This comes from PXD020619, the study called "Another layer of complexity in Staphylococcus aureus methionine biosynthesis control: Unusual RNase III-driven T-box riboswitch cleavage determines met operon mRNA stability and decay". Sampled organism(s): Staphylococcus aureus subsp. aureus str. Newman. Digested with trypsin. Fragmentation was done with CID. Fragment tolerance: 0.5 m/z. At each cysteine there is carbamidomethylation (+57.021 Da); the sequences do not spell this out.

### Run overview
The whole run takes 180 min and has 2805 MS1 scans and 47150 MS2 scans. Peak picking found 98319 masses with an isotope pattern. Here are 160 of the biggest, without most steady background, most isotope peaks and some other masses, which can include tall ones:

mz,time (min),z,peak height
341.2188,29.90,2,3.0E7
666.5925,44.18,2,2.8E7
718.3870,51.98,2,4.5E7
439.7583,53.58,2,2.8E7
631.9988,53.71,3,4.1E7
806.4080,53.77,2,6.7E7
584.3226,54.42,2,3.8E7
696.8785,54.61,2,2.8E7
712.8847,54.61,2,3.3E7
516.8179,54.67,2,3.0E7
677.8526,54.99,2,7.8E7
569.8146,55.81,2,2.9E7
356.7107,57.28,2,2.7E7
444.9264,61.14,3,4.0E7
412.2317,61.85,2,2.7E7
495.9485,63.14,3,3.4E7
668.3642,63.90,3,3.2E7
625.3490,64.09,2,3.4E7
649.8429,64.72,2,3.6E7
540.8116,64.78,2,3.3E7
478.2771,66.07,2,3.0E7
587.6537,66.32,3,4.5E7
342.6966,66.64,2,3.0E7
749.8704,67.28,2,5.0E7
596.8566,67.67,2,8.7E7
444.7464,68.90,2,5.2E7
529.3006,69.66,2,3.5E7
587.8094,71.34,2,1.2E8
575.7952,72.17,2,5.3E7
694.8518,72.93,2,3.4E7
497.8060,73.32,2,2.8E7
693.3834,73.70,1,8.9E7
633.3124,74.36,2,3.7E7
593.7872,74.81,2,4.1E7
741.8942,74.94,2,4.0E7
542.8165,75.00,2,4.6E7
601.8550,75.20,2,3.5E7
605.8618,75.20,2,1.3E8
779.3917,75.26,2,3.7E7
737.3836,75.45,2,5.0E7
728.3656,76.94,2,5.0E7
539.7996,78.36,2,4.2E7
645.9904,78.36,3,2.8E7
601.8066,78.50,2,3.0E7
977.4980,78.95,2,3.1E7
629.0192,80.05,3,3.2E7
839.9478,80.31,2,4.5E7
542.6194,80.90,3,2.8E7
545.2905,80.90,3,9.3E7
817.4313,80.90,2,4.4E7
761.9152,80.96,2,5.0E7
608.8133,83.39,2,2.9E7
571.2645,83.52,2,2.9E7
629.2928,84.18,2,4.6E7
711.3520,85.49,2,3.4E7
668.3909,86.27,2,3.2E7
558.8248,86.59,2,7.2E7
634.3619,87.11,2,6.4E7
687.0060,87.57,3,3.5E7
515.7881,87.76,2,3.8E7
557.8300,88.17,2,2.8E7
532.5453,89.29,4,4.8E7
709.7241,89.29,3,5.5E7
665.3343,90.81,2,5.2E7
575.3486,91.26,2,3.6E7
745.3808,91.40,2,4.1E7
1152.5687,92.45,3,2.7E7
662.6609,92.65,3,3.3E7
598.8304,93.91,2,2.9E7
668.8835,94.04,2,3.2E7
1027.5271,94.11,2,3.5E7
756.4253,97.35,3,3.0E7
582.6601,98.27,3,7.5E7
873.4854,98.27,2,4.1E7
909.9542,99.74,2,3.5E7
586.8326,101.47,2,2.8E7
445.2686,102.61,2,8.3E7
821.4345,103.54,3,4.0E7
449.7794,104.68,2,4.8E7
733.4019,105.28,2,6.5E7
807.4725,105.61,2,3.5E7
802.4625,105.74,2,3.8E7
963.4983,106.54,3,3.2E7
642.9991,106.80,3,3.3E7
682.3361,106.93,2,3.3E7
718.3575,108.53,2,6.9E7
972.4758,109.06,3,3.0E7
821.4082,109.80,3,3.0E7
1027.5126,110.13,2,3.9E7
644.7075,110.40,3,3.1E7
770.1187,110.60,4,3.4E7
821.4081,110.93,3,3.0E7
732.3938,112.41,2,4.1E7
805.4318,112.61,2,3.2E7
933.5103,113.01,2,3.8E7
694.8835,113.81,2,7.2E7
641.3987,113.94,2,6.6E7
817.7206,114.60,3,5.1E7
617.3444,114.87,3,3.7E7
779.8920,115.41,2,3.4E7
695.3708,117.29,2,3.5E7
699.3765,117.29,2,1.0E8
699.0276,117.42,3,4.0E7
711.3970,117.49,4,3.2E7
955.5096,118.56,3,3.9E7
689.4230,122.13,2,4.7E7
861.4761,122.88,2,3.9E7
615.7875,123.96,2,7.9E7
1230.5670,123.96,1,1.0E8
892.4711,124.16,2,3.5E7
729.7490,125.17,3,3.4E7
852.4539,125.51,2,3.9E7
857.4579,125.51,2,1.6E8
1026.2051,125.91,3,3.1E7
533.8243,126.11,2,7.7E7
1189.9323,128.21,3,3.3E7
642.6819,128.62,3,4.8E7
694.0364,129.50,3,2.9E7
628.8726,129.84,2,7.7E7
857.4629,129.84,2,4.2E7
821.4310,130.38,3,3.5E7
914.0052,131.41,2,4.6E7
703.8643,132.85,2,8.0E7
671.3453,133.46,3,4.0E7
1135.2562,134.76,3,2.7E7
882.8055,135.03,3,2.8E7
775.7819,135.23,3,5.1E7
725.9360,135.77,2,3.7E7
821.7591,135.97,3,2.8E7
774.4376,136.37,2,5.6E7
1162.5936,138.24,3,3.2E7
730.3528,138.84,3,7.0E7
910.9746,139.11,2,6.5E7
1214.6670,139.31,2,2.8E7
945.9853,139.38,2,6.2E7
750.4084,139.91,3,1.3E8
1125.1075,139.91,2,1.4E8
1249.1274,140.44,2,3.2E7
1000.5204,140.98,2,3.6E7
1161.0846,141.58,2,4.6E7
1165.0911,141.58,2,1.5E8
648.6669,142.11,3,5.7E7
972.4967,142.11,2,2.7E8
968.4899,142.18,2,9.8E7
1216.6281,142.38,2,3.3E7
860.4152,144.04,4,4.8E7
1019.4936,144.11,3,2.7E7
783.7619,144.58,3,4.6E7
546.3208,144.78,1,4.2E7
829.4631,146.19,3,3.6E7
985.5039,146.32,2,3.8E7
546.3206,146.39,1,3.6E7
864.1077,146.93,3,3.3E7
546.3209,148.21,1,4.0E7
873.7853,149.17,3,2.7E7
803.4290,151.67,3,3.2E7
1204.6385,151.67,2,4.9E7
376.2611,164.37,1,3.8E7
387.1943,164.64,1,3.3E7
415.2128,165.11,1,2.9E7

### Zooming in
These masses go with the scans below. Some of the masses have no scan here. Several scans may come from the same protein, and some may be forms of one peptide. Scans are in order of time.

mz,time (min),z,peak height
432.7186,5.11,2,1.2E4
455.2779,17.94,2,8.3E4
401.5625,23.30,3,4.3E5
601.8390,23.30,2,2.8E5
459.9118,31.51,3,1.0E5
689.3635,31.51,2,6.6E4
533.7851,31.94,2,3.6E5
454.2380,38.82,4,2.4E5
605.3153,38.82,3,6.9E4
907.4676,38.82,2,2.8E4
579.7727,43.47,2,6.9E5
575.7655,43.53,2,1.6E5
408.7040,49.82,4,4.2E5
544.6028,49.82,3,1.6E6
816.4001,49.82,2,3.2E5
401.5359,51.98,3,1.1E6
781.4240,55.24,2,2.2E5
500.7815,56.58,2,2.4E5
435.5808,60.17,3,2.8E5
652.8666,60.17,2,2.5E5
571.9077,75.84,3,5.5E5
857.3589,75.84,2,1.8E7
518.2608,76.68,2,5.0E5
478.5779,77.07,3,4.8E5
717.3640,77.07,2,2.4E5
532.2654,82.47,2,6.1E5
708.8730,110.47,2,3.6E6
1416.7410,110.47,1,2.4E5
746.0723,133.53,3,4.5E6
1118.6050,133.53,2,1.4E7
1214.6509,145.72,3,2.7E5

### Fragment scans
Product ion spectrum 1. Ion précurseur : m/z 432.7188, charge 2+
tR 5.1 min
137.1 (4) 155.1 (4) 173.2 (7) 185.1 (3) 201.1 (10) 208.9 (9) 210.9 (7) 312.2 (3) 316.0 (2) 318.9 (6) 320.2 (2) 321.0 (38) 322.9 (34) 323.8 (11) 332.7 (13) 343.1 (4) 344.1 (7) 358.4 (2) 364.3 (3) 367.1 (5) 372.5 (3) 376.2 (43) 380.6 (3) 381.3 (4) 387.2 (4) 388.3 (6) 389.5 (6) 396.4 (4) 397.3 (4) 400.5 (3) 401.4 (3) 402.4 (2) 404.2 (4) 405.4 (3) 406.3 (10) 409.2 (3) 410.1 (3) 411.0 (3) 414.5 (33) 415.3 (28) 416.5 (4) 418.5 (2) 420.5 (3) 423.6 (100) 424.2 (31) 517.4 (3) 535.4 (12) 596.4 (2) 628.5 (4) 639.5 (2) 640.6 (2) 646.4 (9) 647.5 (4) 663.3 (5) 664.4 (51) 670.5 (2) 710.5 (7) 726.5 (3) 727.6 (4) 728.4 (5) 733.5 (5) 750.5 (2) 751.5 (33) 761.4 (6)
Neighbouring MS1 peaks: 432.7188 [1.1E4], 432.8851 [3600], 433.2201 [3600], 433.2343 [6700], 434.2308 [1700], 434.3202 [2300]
Call: LSEENHK(+8)
Probability: 0.99
Peaks accounted for:
155.1 → y1+
173.2 → a2+
201.1 → b2+
312.2 → b3-H2O+
332.7 → y5++
376.2 → y6++
388.3 → y3-H2O+
406.3 → y3+
423.6 → parent-H2O++
517.4 → y4-H2O+
535.4 → y4+
646.4 → y5-H2O+
647.5 → y5-H2O+ isotope
664.4 → y5+
710.5 → b6+
733.5 → y6-H2O+
751.5 → y6+

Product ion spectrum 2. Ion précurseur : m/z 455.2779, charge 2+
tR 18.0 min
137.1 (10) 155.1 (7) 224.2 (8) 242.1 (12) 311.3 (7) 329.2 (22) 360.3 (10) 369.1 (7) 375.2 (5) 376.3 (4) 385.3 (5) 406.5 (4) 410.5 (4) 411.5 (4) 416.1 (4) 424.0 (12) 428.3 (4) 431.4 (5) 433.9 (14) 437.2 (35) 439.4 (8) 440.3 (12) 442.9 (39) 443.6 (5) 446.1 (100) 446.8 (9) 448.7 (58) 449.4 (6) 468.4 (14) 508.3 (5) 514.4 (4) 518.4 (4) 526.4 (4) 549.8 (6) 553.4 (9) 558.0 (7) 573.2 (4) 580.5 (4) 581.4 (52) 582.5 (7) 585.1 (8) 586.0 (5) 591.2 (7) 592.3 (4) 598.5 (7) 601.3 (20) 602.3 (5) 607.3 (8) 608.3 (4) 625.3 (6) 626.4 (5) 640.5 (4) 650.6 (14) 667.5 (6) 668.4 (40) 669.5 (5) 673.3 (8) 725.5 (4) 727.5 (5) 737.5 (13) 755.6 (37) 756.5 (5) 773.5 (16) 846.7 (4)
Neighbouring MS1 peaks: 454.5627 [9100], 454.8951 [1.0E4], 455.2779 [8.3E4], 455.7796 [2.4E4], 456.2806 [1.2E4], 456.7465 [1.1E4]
Call: R(+10)STILSSK(+8)
Probability: 0.98
Peaks accounted for:
137.1 → y1-H2O+
155.1 → y1+
224.2 → y2-H2O+
242.1 → y2+
329.2 → y3+
440.3 → a4+
446.1 → parent-H2O++
468.4 → b4+
553.4 → a5+
581.4 → b5+
582.5 → b5+ isotope
668.4 → b6+
669.5 → b6+ isotope
725.5 → y7-H2O+
737.5 → b7-H2O+
755.6 → b7+
756.5 → b7+ isotope

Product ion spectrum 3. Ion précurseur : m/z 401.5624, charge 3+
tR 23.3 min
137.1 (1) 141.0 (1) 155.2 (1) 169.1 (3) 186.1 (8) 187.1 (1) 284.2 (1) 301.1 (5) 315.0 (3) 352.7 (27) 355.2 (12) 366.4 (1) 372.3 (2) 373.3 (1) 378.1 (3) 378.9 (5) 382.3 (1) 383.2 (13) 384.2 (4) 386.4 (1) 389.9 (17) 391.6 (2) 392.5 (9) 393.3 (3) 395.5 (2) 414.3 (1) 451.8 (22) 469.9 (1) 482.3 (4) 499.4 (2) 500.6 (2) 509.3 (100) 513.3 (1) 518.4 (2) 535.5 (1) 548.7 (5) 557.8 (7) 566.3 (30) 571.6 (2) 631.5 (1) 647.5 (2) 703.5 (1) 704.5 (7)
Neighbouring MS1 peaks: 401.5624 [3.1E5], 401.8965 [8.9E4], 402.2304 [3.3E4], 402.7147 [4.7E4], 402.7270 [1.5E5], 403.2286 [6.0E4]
Call: ANDVVGEQVK(+8)K(+8)
Probability: 0.99
Peaks accounted for:
169.1 → b2-NH3+
186.1 → b2+
301.1 → b3+
352.7 → y6++
383.2 → b4-NH3+
384.2 → b4-NH3+ isotope
451.8 → y8++
482.3 → b5-NH3+
509.3 → y9++
566.3 → y10++
647.5 → y5+
704.5 → y6+

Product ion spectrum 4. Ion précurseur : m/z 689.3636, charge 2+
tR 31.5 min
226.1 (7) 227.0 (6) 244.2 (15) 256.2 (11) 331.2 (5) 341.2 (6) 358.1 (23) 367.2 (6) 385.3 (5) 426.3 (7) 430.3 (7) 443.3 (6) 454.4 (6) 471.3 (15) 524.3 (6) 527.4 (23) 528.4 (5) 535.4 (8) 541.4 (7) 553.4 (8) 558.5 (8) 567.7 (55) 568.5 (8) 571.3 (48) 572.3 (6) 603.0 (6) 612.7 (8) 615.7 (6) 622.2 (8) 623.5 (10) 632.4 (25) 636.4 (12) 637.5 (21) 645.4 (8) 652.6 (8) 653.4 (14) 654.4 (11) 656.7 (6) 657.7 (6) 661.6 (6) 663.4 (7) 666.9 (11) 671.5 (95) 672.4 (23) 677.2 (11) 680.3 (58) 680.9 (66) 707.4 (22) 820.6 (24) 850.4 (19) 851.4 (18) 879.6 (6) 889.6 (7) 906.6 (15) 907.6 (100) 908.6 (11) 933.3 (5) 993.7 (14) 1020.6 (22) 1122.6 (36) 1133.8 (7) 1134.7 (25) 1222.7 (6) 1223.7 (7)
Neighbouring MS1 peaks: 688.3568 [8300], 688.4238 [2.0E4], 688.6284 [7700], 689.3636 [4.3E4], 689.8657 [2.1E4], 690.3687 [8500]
Call: NENISLK(+8)GEETK(+8)
Probability: 0.99
Peaks accounted for:
226.1 → b2-H2O+
244.2 → b2+
256.2 → y2+
341.2 → b3-NH3+
358.1 → b3+
367.2 → y3-H2O+
385.3 → y3+
443.3 → a4+
471.3 → b4+
541.4 → b5-NH3+
553.4 → y5-H2O+
567.7 → y10++
571.3 → y5+
572.3 → y5+ isotope
623.5 → y11-H2O++
632.4 → y11++
653.4 → b6-H2O+
671.5 → b6+
672.4 → b6+ isotope
680.3 → parent-H2O++
707.4 → y6+
820.6 → y7+
889.6 → y8-H2O+
907.6 → y8+
908.6 → y8+ isotope
993.7 → b9+
1020.6 → y9+
1122.6 → b10+
1134.7 → y10+
1223.7 → b11+

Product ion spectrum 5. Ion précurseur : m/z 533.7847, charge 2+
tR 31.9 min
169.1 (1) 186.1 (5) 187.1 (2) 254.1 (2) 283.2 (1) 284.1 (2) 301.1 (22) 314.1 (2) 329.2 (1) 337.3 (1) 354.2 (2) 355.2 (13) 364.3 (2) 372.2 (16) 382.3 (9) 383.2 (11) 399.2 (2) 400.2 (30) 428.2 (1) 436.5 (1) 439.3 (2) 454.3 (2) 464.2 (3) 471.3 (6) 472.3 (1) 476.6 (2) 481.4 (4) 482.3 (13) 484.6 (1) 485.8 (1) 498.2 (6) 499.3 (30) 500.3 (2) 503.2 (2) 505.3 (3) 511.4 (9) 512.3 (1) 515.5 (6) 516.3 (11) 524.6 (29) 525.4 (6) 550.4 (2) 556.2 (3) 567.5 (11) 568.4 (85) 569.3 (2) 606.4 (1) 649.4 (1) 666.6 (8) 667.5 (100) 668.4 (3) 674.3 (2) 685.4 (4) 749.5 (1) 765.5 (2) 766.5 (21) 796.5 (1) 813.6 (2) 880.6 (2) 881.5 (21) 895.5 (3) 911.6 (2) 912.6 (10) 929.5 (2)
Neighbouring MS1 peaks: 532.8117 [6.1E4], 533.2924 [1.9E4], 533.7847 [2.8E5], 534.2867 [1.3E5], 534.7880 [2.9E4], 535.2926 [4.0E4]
Against scan 3, this peptide measures about 136.11 Da lighter. Shared peaks include scan 3's b2+ and b3+. Moved by the same mass: scan 3's y5+ to 511.4 (y4+ here), y6+ to 568.4 (y5+ here).
Call: ANDVVGEQVK(+8)
Probability: 0.99
Peaks accounted for:
186.1 → b2+
284.1 → b3-NH3+
301.1 → b3+
372.2 → a4+
382.3 → y3+
383.2 → b4-NH3+
400.2 → b4+
471.3 → a5+
481.4 → b5-H2O+
482.3 → b5-NH3+
499.3 → b5+
500.3 → b5+ isotope
511.4 → y4+
512.3 → y4+ isotope
524.6 → parent-H2O++
550.4 → y5-H2O+
556.2 → b6+
568.4 → y5+
569.3 → y5+ isotope
667.5 → y6+
685.4 → b7+
766.5 → y7+
881.5 → y8+
895.5 → b9-NH3+
912.6 → b9+

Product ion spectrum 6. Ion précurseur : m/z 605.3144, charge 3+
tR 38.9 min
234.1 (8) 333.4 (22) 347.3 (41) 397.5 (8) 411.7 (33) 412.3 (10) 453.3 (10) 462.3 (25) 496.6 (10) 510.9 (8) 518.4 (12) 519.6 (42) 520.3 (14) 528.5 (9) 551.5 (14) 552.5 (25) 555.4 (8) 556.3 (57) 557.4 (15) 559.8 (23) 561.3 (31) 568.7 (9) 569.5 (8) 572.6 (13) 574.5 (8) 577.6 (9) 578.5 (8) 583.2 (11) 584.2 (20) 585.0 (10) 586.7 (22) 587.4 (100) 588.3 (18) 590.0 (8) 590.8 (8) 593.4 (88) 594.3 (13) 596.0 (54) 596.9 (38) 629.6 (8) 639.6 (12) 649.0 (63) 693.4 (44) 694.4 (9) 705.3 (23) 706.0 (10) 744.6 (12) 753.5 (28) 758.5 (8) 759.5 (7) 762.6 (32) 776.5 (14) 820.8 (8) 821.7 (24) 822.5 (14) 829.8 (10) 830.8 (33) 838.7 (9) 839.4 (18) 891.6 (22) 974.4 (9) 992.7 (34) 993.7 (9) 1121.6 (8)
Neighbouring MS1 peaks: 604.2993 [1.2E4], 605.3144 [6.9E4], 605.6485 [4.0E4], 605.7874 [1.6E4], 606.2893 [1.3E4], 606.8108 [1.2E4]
Call: R(+10)ELFHETDEEINK(+8)K(+8)
Probability: 0.99
Peaks accounted for:
347.3 → b5++ or b8+++
411.7 → b6++
453.3 → b7-H2O++
462.3 → b7++
510.9 → b8-H2O++
518.4 → y4+
519.6 → b8++
552.5 → y9-H2O++
556.3 → b4+
557.4 → b4+ isotope
561.3 → y9++
584.2 → b9++
649.0 → b10++
693.4 → b5+
694.4 → b5+ isotope
705.3 → b11++
753.5 → b12-H2O++
758.5 → y6-H2O+
762.6 → b12++
776.5 → y6+
821.7 → b13-H2O++
830.8 → b13++
891.6 → y7+
992.7 → y8+
993.7 → y8+ isotope
1121.6 → y9+

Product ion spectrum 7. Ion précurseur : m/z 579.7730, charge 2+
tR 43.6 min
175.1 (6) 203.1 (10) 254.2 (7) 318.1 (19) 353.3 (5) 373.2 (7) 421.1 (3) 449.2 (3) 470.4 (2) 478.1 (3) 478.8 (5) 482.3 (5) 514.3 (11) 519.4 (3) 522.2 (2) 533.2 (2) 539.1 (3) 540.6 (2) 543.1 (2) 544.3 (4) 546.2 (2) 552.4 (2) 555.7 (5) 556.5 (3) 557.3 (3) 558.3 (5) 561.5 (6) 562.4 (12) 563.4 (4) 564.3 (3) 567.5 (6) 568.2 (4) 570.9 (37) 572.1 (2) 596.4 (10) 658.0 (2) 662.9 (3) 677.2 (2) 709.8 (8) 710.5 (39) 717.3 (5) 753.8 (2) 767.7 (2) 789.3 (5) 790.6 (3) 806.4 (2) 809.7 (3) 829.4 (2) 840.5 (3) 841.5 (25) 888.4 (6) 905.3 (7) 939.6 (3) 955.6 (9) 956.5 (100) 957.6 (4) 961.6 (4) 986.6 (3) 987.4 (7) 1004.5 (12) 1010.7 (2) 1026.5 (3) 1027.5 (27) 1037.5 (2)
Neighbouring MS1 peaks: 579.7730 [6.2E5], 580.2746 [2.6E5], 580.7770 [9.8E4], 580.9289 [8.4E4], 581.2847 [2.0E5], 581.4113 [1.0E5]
Call: MADMNNEVVK(+8)
Probability: 0.99
Peaks accounted for:
175.1 → a2+
203.1 → b2+
254.2 → y2+
318.1 → b3+
353.3 → y3+
449.2 → b4+
478.8 → y8++
482.3 → y4+
514.3 → y9++
546.2 → b5-NH3+
570.9 → parent-H2O++
596.4 → y5+
677.2 → b6+
710.5 → y6+
789.3 → b7-NH3+
806.4 → b7+
841.5 → y7+
888.4 → b8-NH3+
905.3 → b8+
939.6 → y8-NH3+
956.5 → y8+
957.6 → y8+ isotope
987.4 → b9-NH3+
1004.5 → b9+
1027.5 → y9+

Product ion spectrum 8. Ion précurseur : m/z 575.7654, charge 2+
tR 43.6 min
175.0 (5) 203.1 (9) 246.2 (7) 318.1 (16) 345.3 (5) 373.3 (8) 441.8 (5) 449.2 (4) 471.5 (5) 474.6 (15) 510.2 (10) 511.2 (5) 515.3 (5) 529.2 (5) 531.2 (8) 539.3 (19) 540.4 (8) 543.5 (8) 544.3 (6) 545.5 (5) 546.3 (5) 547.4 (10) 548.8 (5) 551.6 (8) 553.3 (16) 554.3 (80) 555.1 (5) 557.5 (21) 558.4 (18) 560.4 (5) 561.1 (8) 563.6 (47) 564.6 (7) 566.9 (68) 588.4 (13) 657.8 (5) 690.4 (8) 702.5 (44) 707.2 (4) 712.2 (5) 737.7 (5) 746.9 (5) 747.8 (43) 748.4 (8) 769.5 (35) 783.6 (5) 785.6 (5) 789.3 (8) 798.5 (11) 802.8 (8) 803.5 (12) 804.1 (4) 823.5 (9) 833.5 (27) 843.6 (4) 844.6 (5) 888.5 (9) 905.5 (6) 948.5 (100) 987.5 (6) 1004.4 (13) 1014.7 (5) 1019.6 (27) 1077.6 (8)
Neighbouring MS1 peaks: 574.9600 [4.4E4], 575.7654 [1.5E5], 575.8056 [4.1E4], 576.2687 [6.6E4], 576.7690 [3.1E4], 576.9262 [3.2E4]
Against scan 7, this peptide measures about 8.02 Da lighter. Shared peaks include that scan's b2+, b3+, b4+, b8+ and b9+. Moved by the same mass: that scan's y2+ to 246.2, y3+ to 345.3, y5+ to 588.4, y6+ to 702.5, y7+ to 833.5.
Call: MADMNNEVVK
Probability: 0.99
Peaks accounted for:
203.1 → b2+
246.2 → y2+
318.1 → b3+
345.3 → y3+
449.2 → b4+
510.2 → y9++
546.3 → b5-NH3+
566.9 → parent-H2O++
588.4 → y5+
702.5 → y6+
789.3 → b7-NH3+
833.5 → y7+
888.5 → b8-NH3+
905.5 → b8+
948.5 → y8+
987.5 → b9-NH3+
1004.4 → b9+
1019.6 → y9+

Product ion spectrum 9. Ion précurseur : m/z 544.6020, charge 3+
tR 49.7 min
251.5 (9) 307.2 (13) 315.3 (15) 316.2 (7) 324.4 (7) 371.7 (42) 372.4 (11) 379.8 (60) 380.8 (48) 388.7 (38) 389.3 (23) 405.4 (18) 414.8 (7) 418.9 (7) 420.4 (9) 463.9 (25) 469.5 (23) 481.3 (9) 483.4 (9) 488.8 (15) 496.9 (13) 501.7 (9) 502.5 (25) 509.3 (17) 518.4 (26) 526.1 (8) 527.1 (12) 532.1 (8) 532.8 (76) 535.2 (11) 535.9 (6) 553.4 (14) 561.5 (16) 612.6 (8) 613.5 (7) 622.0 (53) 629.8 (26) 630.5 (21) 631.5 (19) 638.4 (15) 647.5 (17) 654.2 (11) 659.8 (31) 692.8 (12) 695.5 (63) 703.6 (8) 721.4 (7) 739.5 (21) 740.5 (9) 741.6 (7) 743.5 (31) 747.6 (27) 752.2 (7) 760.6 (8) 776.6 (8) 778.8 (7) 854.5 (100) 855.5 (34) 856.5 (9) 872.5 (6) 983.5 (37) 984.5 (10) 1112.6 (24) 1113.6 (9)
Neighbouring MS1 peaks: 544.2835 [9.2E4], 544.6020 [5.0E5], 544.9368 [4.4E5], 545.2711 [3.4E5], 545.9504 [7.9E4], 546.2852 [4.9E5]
Call: ELFHETDEEINKK
Probability: 0.99
Peaks accounted for:
389.3 → y3+
488.8 → y8++
501.7 → b8++ or y12+++
502.5 → y4+
509.3 → b4-H2O+
553.4 → y9++
622.0 → y10++
638.4 → b5-H2O+
695.5 → y11++
743.5 → b12++
752.2 → y12++
760.6 → y6+
872.5 → b7+
1112.6 → b9-H2O+
1113.6 → b9-H2O+ isotope

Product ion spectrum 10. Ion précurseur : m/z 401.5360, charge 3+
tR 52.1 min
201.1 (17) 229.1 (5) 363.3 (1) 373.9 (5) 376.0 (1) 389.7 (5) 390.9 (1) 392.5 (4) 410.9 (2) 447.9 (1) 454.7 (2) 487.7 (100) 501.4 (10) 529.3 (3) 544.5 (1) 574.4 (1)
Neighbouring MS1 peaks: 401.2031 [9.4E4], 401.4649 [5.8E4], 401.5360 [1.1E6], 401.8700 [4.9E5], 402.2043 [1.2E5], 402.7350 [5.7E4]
Call: DIYEK(+8)DFEK(+8)
Probability: 0.70
Peaks accounted for:
201.1 → a2+
229.1 → b2+
487.7 → y7++
529.3 → y4-NH3+

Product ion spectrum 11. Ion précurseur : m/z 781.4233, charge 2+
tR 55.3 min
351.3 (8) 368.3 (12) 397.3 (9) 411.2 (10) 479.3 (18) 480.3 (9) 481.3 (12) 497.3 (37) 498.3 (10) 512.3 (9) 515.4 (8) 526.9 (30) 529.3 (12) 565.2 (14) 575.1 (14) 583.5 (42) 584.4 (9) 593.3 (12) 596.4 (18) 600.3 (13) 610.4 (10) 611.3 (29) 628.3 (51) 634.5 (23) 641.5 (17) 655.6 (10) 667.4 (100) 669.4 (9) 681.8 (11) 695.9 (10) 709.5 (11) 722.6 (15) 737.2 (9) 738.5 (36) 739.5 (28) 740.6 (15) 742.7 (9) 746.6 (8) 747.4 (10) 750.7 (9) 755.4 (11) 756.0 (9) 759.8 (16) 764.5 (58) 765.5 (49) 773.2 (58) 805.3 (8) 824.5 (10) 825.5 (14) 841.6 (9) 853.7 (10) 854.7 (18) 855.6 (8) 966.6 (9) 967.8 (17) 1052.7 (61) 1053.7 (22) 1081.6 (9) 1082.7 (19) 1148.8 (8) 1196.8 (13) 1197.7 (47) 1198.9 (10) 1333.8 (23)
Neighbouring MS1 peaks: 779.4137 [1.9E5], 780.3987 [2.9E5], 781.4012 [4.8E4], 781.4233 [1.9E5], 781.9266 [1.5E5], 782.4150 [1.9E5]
Call: TQK(+8)DDLDSGIQVVK(+8)
Probability: 0.45
Peaks accounted for:
481.3 → y4+ or b4+
596.4 → b5+
634.5 → y6-NH3+
709.5 → b6+
738.5 → y7+
824.5 → b7+
853.7 → y8+
966.6 → y9+
1081.6 → y10+ or b10+

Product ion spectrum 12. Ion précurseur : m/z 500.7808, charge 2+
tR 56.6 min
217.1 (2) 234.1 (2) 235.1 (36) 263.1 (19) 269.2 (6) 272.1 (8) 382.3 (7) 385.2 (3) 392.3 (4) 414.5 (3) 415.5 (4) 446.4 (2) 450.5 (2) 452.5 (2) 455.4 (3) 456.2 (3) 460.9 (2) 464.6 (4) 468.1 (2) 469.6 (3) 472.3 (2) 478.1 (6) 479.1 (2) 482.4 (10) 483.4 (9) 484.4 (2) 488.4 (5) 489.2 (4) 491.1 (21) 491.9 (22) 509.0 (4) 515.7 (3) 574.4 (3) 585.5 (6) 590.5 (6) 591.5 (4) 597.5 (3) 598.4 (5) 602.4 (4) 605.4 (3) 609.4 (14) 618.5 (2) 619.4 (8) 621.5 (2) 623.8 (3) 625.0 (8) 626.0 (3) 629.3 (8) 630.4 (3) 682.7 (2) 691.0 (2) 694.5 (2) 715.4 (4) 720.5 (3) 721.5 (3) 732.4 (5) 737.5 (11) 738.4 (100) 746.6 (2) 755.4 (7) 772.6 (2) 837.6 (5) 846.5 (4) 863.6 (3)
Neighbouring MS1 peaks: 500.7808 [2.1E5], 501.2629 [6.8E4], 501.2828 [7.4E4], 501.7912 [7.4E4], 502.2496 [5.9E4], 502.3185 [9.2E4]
Call: YVENILNK(+8)
Probability: 0.99
Peaks accounted for:
235.1 → a2+
263.1 → b2+
269.2 → y2+
382.3 → y3+
392.3 → b3+
491.9 → parent-H2O++
602.4 → b5-NH3+
609.4 → y5+
619.4 → b5+
715.4 → b6-NH3+
720.5 → y6-H2O+
732.4 → b6+
738.4 → y6+
846.5 → b7+

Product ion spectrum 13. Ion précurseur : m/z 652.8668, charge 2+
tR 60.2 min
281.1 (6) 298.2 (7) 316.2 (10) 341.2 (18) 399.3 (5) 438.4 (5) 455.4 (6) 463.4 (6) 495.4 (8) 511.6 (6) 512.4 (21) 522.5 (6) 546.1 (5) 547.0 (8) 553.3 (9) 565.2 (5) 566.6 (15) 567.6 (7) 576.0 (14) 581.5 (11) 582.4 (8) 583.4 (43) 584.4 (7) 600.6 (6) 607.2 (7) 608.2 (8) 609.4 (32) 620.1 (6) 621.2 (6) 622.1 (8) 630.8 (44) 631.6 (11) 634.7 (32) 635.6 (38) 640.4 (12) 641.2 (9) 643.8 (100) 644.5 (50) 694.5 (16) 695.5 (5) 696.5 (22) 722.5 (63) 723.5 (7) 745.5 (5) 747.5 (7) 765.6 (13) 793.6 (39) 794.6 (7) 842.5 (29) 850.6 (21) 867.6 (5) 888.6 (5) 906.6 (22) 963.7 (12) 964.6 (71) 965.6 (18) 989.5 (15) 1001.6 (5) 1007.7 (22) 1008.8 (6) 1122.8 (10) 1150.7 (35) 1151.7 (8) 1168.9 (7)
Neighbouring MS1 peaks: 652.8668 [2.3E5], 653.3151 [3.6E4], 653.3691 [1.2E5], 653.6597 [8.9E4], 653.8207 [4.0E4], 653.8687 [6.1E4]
Call: MR(+10)TPIIAGNWK(+8)
Probability: 0.99
Peaks accounted for:
281.1 → b2-NH3+
298.2 → b2+
341.2 → y2+
399.3 → b3+
438.4 → y3-NH3+
455.4 → y3+
495.4 → y4-NH3+ or y9-H2O++
512.4 → y4+
576.0 → b10++
581.5 → a5+
583.4 → y5+
584.4 → y5+ isotope
609.4 → b5+
643.8 → parent-H2O++
694.5 → a6+
696.5 → y6+
722.5 → b6+
723.5 → b6+ isotope
765.6 → a7+
793.6 → b7+
794.6 → b7+ isotope
850.6 → b8+
888.6 → y8-H2O+
906.6 → y8+
964.6 → b9+
965.6 → b9+ isotope
1007.7 → y9+
1008.8 → y9+ isotope
1150.7 → b10+
1151.7 → b10+ isotope

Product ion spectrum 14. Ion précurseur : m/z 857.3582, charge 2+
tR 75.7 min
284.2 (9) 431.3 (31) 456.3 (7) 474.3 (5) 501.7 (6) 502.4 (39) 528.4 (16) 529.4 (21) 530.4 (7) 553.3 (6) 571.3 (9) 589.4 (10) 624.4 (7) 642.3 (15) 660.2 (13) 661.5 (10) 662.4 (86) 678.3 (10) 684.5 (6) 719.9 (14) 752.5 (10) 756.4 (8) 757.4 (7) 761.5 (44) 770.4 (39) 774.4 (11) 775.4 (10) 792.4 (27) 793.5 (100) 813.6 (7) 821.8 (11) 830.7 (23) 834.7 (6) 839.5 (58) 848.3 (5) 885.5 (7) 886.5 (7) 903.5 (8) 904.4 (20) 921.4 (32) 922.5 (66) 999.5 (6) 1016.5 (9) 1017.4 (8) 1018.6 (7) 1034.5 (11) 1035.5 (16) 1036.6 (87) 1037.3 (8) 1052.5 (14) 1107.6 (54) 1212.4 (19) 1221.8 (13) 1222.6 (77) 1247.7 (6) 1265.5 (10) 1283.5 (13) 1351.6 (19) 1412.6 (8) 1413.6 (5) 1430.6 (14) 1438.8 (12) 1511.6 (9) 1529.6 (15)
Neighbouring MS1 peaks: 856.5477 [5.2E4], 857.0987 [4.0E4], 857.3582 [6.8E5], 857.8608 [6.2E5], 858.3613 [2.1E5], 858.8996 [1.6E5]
Call: SSTSEDANEMCAFVR(+10)
Probability: 0.99
Peaks accounted for:
284.2 → y2+
431.3 → y3+
474.3 → b5-H2O+
502.4 → y4+
589.4 → b6-H2O+
660.2 → b7-H2O+
662.4 → y5+
678.3 → b7+
719.9 → y12++
761.5 → y13-H2O++
770.4 → y13++
774.4 → b8-H2O+
792.4 → b8+
793.5 → y6+
848.3 → parent-H2O++
904.4 → b9-NH3+ or y7-H2O+
921.4 → b9+
922.5 → y7+
1034.5 → b10-H2O+
1035.5 → b10-NH3+
1036.6 → y8+
1052.5 → b10+
1107.6 → y9+
1212.4 → b11+
1222.6 → y10+
1265.5 → b12-H2O+
1283.5 → b12+
1351.6 → y11+
1412.6 → b13-H2O+
1430.6 → b13+
1438.8 → y12+
1511.6 → b14-H2O+
1529.6 → b14+

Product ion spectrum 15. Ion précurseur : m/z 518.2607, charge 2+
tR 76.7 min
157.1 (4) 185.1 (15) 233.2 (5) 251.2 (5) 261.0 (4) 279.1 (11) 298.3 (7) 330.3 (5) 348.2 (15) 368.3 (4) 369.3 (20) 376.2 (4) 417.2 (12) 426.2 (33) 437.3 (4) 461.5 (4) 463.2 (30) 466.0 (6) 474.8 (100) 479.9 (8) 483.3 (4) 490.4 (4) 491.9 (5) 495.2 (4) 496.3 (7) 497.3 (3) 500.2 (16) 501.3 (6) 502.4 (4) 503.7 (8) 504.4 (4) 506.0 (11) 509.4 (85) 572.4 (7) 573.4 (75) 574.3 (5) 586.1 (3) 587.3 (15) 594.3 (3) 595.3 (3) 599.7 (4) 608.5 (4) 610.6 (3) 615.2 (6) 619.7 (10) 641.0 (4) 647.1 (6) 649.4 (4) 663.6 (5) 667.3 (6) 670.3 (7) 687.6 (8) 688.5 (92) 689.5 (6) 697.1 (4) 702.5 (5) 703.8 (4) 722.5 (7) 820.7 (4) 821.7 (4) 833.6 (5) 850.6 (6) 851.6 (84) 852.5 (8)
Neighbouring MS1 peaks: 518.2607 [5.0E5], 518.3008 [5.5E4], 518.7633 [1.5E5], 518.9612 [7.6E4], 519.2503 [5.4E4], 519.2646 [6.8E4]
Call: SPYDGFAIR(+10)
Probability: 0.99
Peaks accounted for:
185.1 → b2+ or y1+
298.3 → y2+
330.3 → b3-H2O+
348.2 → b3+
369.3 → y3+
417.2 → y7-H2O++
426.2 → y7++
463.2 → b4+
474.8 → y8++
509.4 → parent-H2O++
573.4 → y5+
574.3 → y5+ isotope
649.4 → b6-H2O+
667.3 → b6+
688.5 → y6+
689.5 → y6+ isotope
851.6 → y7+
852.5 → y7+ isotope

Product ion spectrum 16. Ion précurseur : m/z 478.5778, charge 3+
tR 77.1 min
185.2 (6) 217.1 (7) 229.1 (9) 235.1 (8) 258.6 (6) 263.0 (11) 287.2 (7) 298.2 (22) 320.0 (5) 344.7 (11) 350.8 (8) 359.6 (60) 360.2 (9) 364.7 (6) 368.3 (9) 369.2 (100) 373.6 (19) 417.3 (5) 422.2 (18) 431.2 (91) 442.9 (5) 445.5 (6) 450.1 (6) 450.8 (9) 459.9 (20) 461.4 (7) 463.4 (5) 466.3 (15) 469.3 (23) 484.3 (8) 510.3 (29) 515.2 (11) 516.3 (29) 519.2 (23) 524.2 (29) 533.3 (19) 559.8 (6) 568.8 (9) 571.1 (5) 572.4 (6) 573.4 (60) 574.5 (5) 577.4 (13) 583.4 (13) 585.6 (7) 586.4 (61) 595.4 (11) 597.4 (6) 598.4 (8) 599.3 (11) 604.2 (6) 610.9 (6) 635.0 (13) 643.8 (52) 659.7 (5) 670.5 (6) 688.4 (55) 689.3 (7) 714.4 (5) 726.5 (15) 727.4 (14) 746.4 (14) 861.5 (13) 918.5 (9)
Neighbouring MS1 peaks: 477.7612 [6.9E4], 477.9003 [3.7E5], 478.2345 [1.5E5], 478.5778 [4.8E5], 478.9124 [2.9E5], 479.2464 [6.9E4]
Compared with scan 15, this peptide measures about 398.20 Da heavier. The peaks in common include scan 15's y2+, y3+, y5+ and y6+. Shifted by that mass: scan 15's b3+ to 746.4 (b6+ here), b4+ to 861.5 (b7+ here).
Call: FDK(+8)SPYDGFAIR(+10)
Probability: 0.99
Peaks accounted for:
185.2 → y1+
235.1 → a2+
263.0 → b2+
287.2 → y5++
298.2 → y2+
344.7 → y6++
369.2 → y3+
373.6 → b6++
422.2 → b7-H2O++
431.2 → b7++
450.8 → b8-H2O++
459.9 → b8++
469.3 → b4-NH3+
516.3 → y4+
524.2 → b9-H2O++
533.3 → b9++
568.8 → b10++
573.4 → y5+
574.5 → y5+ isotope
583.4 → b5+
586.4 → y10++
635.0 → y11-H2O++
643.8 → y11++
688.4 → y6+
689.3 → y6+ isotope
746.4 → b6+
861.5 → b7+
918.5 → b8+

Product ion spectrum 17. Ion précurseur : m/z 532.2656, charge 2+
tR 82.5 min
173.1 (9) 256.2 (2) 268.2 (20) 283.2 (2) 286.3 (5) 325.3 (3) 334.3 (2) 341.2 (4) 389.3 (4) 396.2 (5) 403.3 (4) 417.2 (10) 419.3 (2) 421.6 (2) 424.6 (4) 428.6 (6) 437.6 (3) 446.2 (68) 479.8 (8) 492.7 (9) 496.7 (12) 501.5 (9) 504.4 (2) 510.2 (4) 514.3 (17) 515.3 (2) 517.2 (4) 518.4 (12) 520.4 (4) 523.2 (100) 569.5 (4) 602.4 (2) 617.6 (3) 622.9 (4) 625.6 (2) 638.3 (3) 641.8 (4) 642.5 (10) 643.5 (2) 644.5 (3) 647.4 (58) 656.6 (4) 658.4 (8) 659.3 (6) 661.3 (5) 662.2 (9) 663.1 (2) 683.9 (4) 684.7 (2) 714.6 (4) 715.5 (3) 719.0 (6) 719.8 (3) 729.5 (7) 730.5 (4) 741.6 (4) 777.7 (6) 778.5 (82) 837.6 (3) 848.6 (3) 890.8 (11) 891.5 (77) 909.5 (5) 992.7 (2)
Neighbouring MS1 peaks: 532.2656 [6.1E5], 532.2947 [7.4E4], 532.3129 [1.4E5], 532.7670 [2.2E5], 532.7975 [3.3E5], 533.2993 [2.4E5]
Call: ATLMEDFTK(+8)
Probability: 0.99
Peaks accounted for:
173.1 → b2+
256.2 → y2+
268.2 → b3-H2O+
286.3 → b3+
389.3 → a4+
403.3 → y3+
417.2 → b4+
446.2 → y7++
496.7 → y8++
518.4 → y4+
523.2 → parent-H2O++
647.4 → y5+
661.3 → b6+
778.5 → y6+
891.5 → y7+
909.5 → b8+
992.7 → y8+

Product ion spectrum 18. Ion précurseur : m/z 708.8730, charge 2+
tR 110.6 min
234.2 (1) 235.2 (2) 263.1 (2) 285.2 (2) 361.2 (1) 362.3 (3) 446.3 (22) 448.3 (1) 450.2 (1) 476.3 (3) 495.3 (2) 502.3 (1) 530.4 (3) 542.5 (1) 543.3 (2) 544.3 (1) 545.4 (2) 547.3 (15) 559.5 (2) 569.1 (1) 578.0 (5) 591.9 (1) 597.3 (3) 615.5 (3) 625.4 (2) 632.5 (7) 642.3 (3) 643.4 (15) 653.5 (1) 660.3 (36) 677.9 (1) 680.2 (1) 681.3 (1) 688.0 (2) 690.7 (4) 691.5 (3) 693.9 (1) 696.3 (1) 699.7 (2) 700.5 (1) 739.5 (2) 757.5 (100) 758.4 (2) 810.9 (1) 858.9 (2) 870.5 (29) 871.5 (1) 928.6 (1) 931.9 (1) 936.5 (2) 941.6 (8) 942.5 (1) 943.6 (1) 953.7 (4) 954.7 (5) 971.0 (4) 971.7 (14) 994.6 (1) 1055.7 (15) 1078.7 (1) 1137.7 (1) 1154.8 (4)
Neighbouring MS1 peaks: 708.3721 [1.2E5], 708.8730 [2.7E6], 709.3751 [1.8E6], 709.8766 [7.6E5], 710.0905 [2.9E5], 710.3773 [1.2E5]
Call: DFVNALPTLPDSK
Probability: 0.99
Peaks accounted for:
362.3 → b3+
446.3 → y4+
476.3 → b4+
530.4 → b5-NH3+
547.3 → b5+
559.5 → y5+
578.0 → y11++
632.5 → a6+
643.4 → b6-NH3+ or y6-NH3+
660.3 → y6+
757.5 → y7+
758.4 → y7+ isotope
870.5 → y8+
871.5 → y8+ isotope
941.6 → y9+
942.5 → y9+ isotope
953.7 → b9-H2O+
954.7 → b9-NH3+
971.7 → b9+
1055.7 → y10+
1154.8 → y11+

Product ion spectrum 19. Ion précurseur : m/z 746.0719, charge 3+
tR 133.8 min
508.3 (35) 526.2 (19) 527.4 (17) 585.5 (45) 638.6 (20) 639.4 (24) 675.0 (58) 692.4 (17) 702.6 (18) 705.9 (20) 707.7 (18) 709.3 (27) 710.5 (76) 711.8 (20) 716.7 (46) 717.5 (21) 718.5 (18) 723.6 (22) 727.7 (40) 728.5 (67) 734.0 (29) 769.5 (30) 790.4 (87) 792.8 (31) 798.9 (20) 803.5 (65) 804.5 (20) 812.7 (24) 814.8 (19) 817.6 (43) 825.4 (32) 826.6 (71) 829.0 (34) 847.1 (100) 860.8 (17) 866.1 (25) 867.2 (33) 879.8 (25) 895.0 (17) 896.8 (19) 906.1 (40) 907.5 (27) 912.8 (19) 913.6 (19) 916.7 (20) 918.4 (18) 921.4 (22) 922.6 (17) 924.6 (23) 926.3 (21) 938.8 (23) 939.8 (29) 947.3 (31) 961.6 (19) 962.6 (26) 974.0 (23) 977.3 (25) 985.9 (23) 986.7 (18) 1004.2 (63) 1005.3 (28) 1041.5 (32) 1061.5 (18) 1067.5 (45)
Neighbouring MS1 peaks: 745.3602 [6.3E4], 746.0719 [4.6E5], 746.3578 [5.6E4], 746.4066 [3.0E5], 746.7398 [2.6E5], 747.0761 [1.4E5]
Call: EVESVICAPAIQLDALTTAVK(+8)
Probability: 0.99
Peaks accounted for:
585.5 → b11++
639.4 → b6-H2O+
675.0 → y13++
710.5 → y14++
790.4 → y15++ or b15-H2O++
798.9 → b15++
817.6 → b7+
826.6 → y8+
847.1 → y16++
896.8 → y17++
906.1 → b17++
939.8 → y9+
1041.5 → b20++

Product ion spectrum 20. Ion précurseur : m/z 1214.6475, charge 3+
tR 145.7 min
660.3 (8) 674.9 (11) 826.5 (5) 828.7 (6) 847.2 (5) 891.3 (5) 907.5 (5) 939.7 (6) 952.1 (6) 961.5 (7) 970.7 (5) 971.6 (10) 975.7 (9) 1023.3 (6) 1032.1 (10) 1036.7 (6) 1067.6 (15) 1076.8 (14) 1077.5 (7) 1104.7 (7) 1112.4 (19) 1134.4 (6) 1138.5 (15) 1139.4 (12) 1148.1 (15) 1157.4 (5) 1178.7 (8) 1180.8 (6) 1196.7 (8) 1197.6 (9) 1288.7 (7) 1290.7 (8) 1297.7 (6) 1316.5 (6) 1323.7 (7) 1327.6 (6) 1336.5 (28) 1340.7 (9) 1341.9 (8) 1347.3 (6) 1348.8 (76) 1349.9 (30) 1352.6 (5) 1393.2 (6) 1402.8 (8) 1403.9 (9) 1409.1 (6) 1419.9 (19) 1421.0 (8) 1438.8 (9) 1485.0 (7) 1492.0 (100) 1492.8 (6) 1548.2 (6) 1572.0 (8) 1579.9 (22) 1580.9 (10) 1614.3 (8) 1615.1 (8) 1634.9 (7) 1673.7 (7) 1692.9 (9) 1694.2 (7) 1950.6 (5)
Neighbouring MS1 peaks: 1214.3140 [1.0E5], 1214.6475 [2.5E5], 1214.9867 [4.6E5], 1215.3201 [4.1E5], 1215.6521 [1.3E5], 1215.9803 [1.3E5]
Relative to scan 19, the neutral mass is about 1405.73 Da heavier. Recurring here: that scan's y8+, y9+, y13++ and y16++.
Call: DFVNALPTLPDSK(+8)EVESVICAPAIQLDALTTAVK(+8)
Probability: 0.90
Peaks accounted for:
660.3 → b6+
674.9 → y13++
826.5 → y8+
847.2 → y16++
939.7 → y9+
971.6 → b9+
975.7 → b18++
1032.1 → b19++
1067.6 → y10+
1112.4 → b20++
1180.8 → y11+
1336.5 → y25++
1348.8 → y13+
1349.9 → y13+ isotope
1393.2 → y26++
1402.8 → y14-NH3+
1419.9 → y14+
1421.0 → y14+ isotope
1492.0 → y28++
1492.8 → b28-H2O++
1548.2 → y29++
1579.9 → y15+
1580.9 → y15+ isotope
1634.9 → b15+
1692.9 → y16+

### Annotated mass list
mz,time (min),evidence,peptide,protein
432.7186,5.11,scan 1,LSEENHK(+8),gpsB
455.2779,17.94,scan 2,R(+10)STILSSK(+8),ribB
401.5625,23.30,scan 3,ANDVVGEQVK(+8)K(+8),tpiA
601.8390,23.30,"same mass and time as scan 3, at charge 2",ANDVVGEQVK(+8)K(+8),tpiA
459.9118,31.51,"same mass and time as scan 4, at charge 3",NENISLK(+8)GEETK(+8),moeA
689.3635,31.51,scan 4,NENISLK(+8)GEETK(+8),moeA
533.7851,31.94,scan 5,ANDVVGEQVK(+8),tpiA
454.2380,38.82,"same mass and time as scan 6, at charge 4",R(+10)ELFHETDEEINK(+8)K(+8),tpiA
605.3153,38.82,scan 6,R(+10)ELFHETDEEINK(+8)K(+8),tpiA
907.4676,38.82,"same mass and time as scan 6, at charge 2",R(+10)ELFHETDEEINK(+8)K(+8),tpiA
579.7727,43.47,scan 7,MADMNNEVVK(+8),gpsB
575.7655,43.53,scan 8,MADMNNEVVK,gpsB
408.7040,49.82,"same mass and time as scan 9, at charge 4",ELFHETDEEINKK,tpiA
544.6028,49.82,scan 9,ELFHETDEEINKK,tpiA
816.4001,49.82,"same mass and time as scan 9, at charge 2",ELFHETDEEINKK,tpiA
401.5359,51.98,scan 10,DIYEK(+8)DFEK(+8) (uncertain),"gpsB, if the peptide is right"
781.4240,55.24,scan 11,TQK(+8)DDLDSGIQVVK(+8) (only a guess),"moeA, if the peptide is right"
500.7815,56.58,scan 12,YVENILNK(+8),ribB
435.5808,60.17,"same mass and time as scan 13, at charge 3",MR(+10)TPIIAGNWK(+8),tpiA
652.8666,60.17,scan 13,MR(+10)TPIIAGNWK(+8),tpiA
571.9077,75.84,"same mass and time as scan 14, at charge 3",SSTSEDANEMCAFVR(+10),tpiA
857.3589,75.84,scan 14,SSTSEDANEMCAFVR(+10),tpiA
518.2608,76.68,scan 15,SPYDGFAIR(+10),moeA
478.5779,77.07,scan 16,FDK(+8)SPYDGFAIR(+10),moeA
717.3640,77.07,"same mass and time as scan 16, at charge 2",FDK(+8)SPYDGFAIR(+10),moeA
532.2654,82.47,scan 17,ATLMEDFTK(+8),moeA
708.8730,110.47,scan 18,DFVNALPTLPDSK,tpiA
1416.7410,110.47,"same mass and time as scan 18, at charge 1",DFVNALPTLPDSK,tpiA
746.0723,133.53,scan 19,EVESVICAPAIQLDALTTAVK(+8),tpiA
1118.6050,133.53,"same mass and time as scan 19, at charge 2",EVESVICAPAIQLDALTTAVK(+8),tpiA
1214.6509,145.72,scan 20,DFVNALPTLPDSK(+8)EVESVICAPAIQLDALTTAVK(+8),tpiA

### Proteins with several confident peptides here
- Scans 1, 7 and 8: 2 peptides of Cell cycle protein GpsB (gpsB, A6QGZ6). These scans cover residues 45-61 of its 114 residues. Scan 10 may belong here too.
- Scans 2 and 12: 2 peptides of Riboflavin synthase (ribB, A0A0H3KH68). These scans cover residues 165-172 and 188-195 of its 210 residues.
- Scans 3, 5, 6, 9, 13, 14, 18, 19 and 20: 9 peptides of Triosephosphate isomerase (tpiA, A6QF83). These scans cover residues 1-11, 21-54, 101-114, 141-151 and 179-193 of its 253 residues.
- Scans 4, 15, 16 and 17: 4 peptides of Molybdopterin molybdenumtransferase (moeA, P65407). These scans cover residues 53-64, 138-149 and 338-346 of its 419 residues. Scan 11 may belong here too.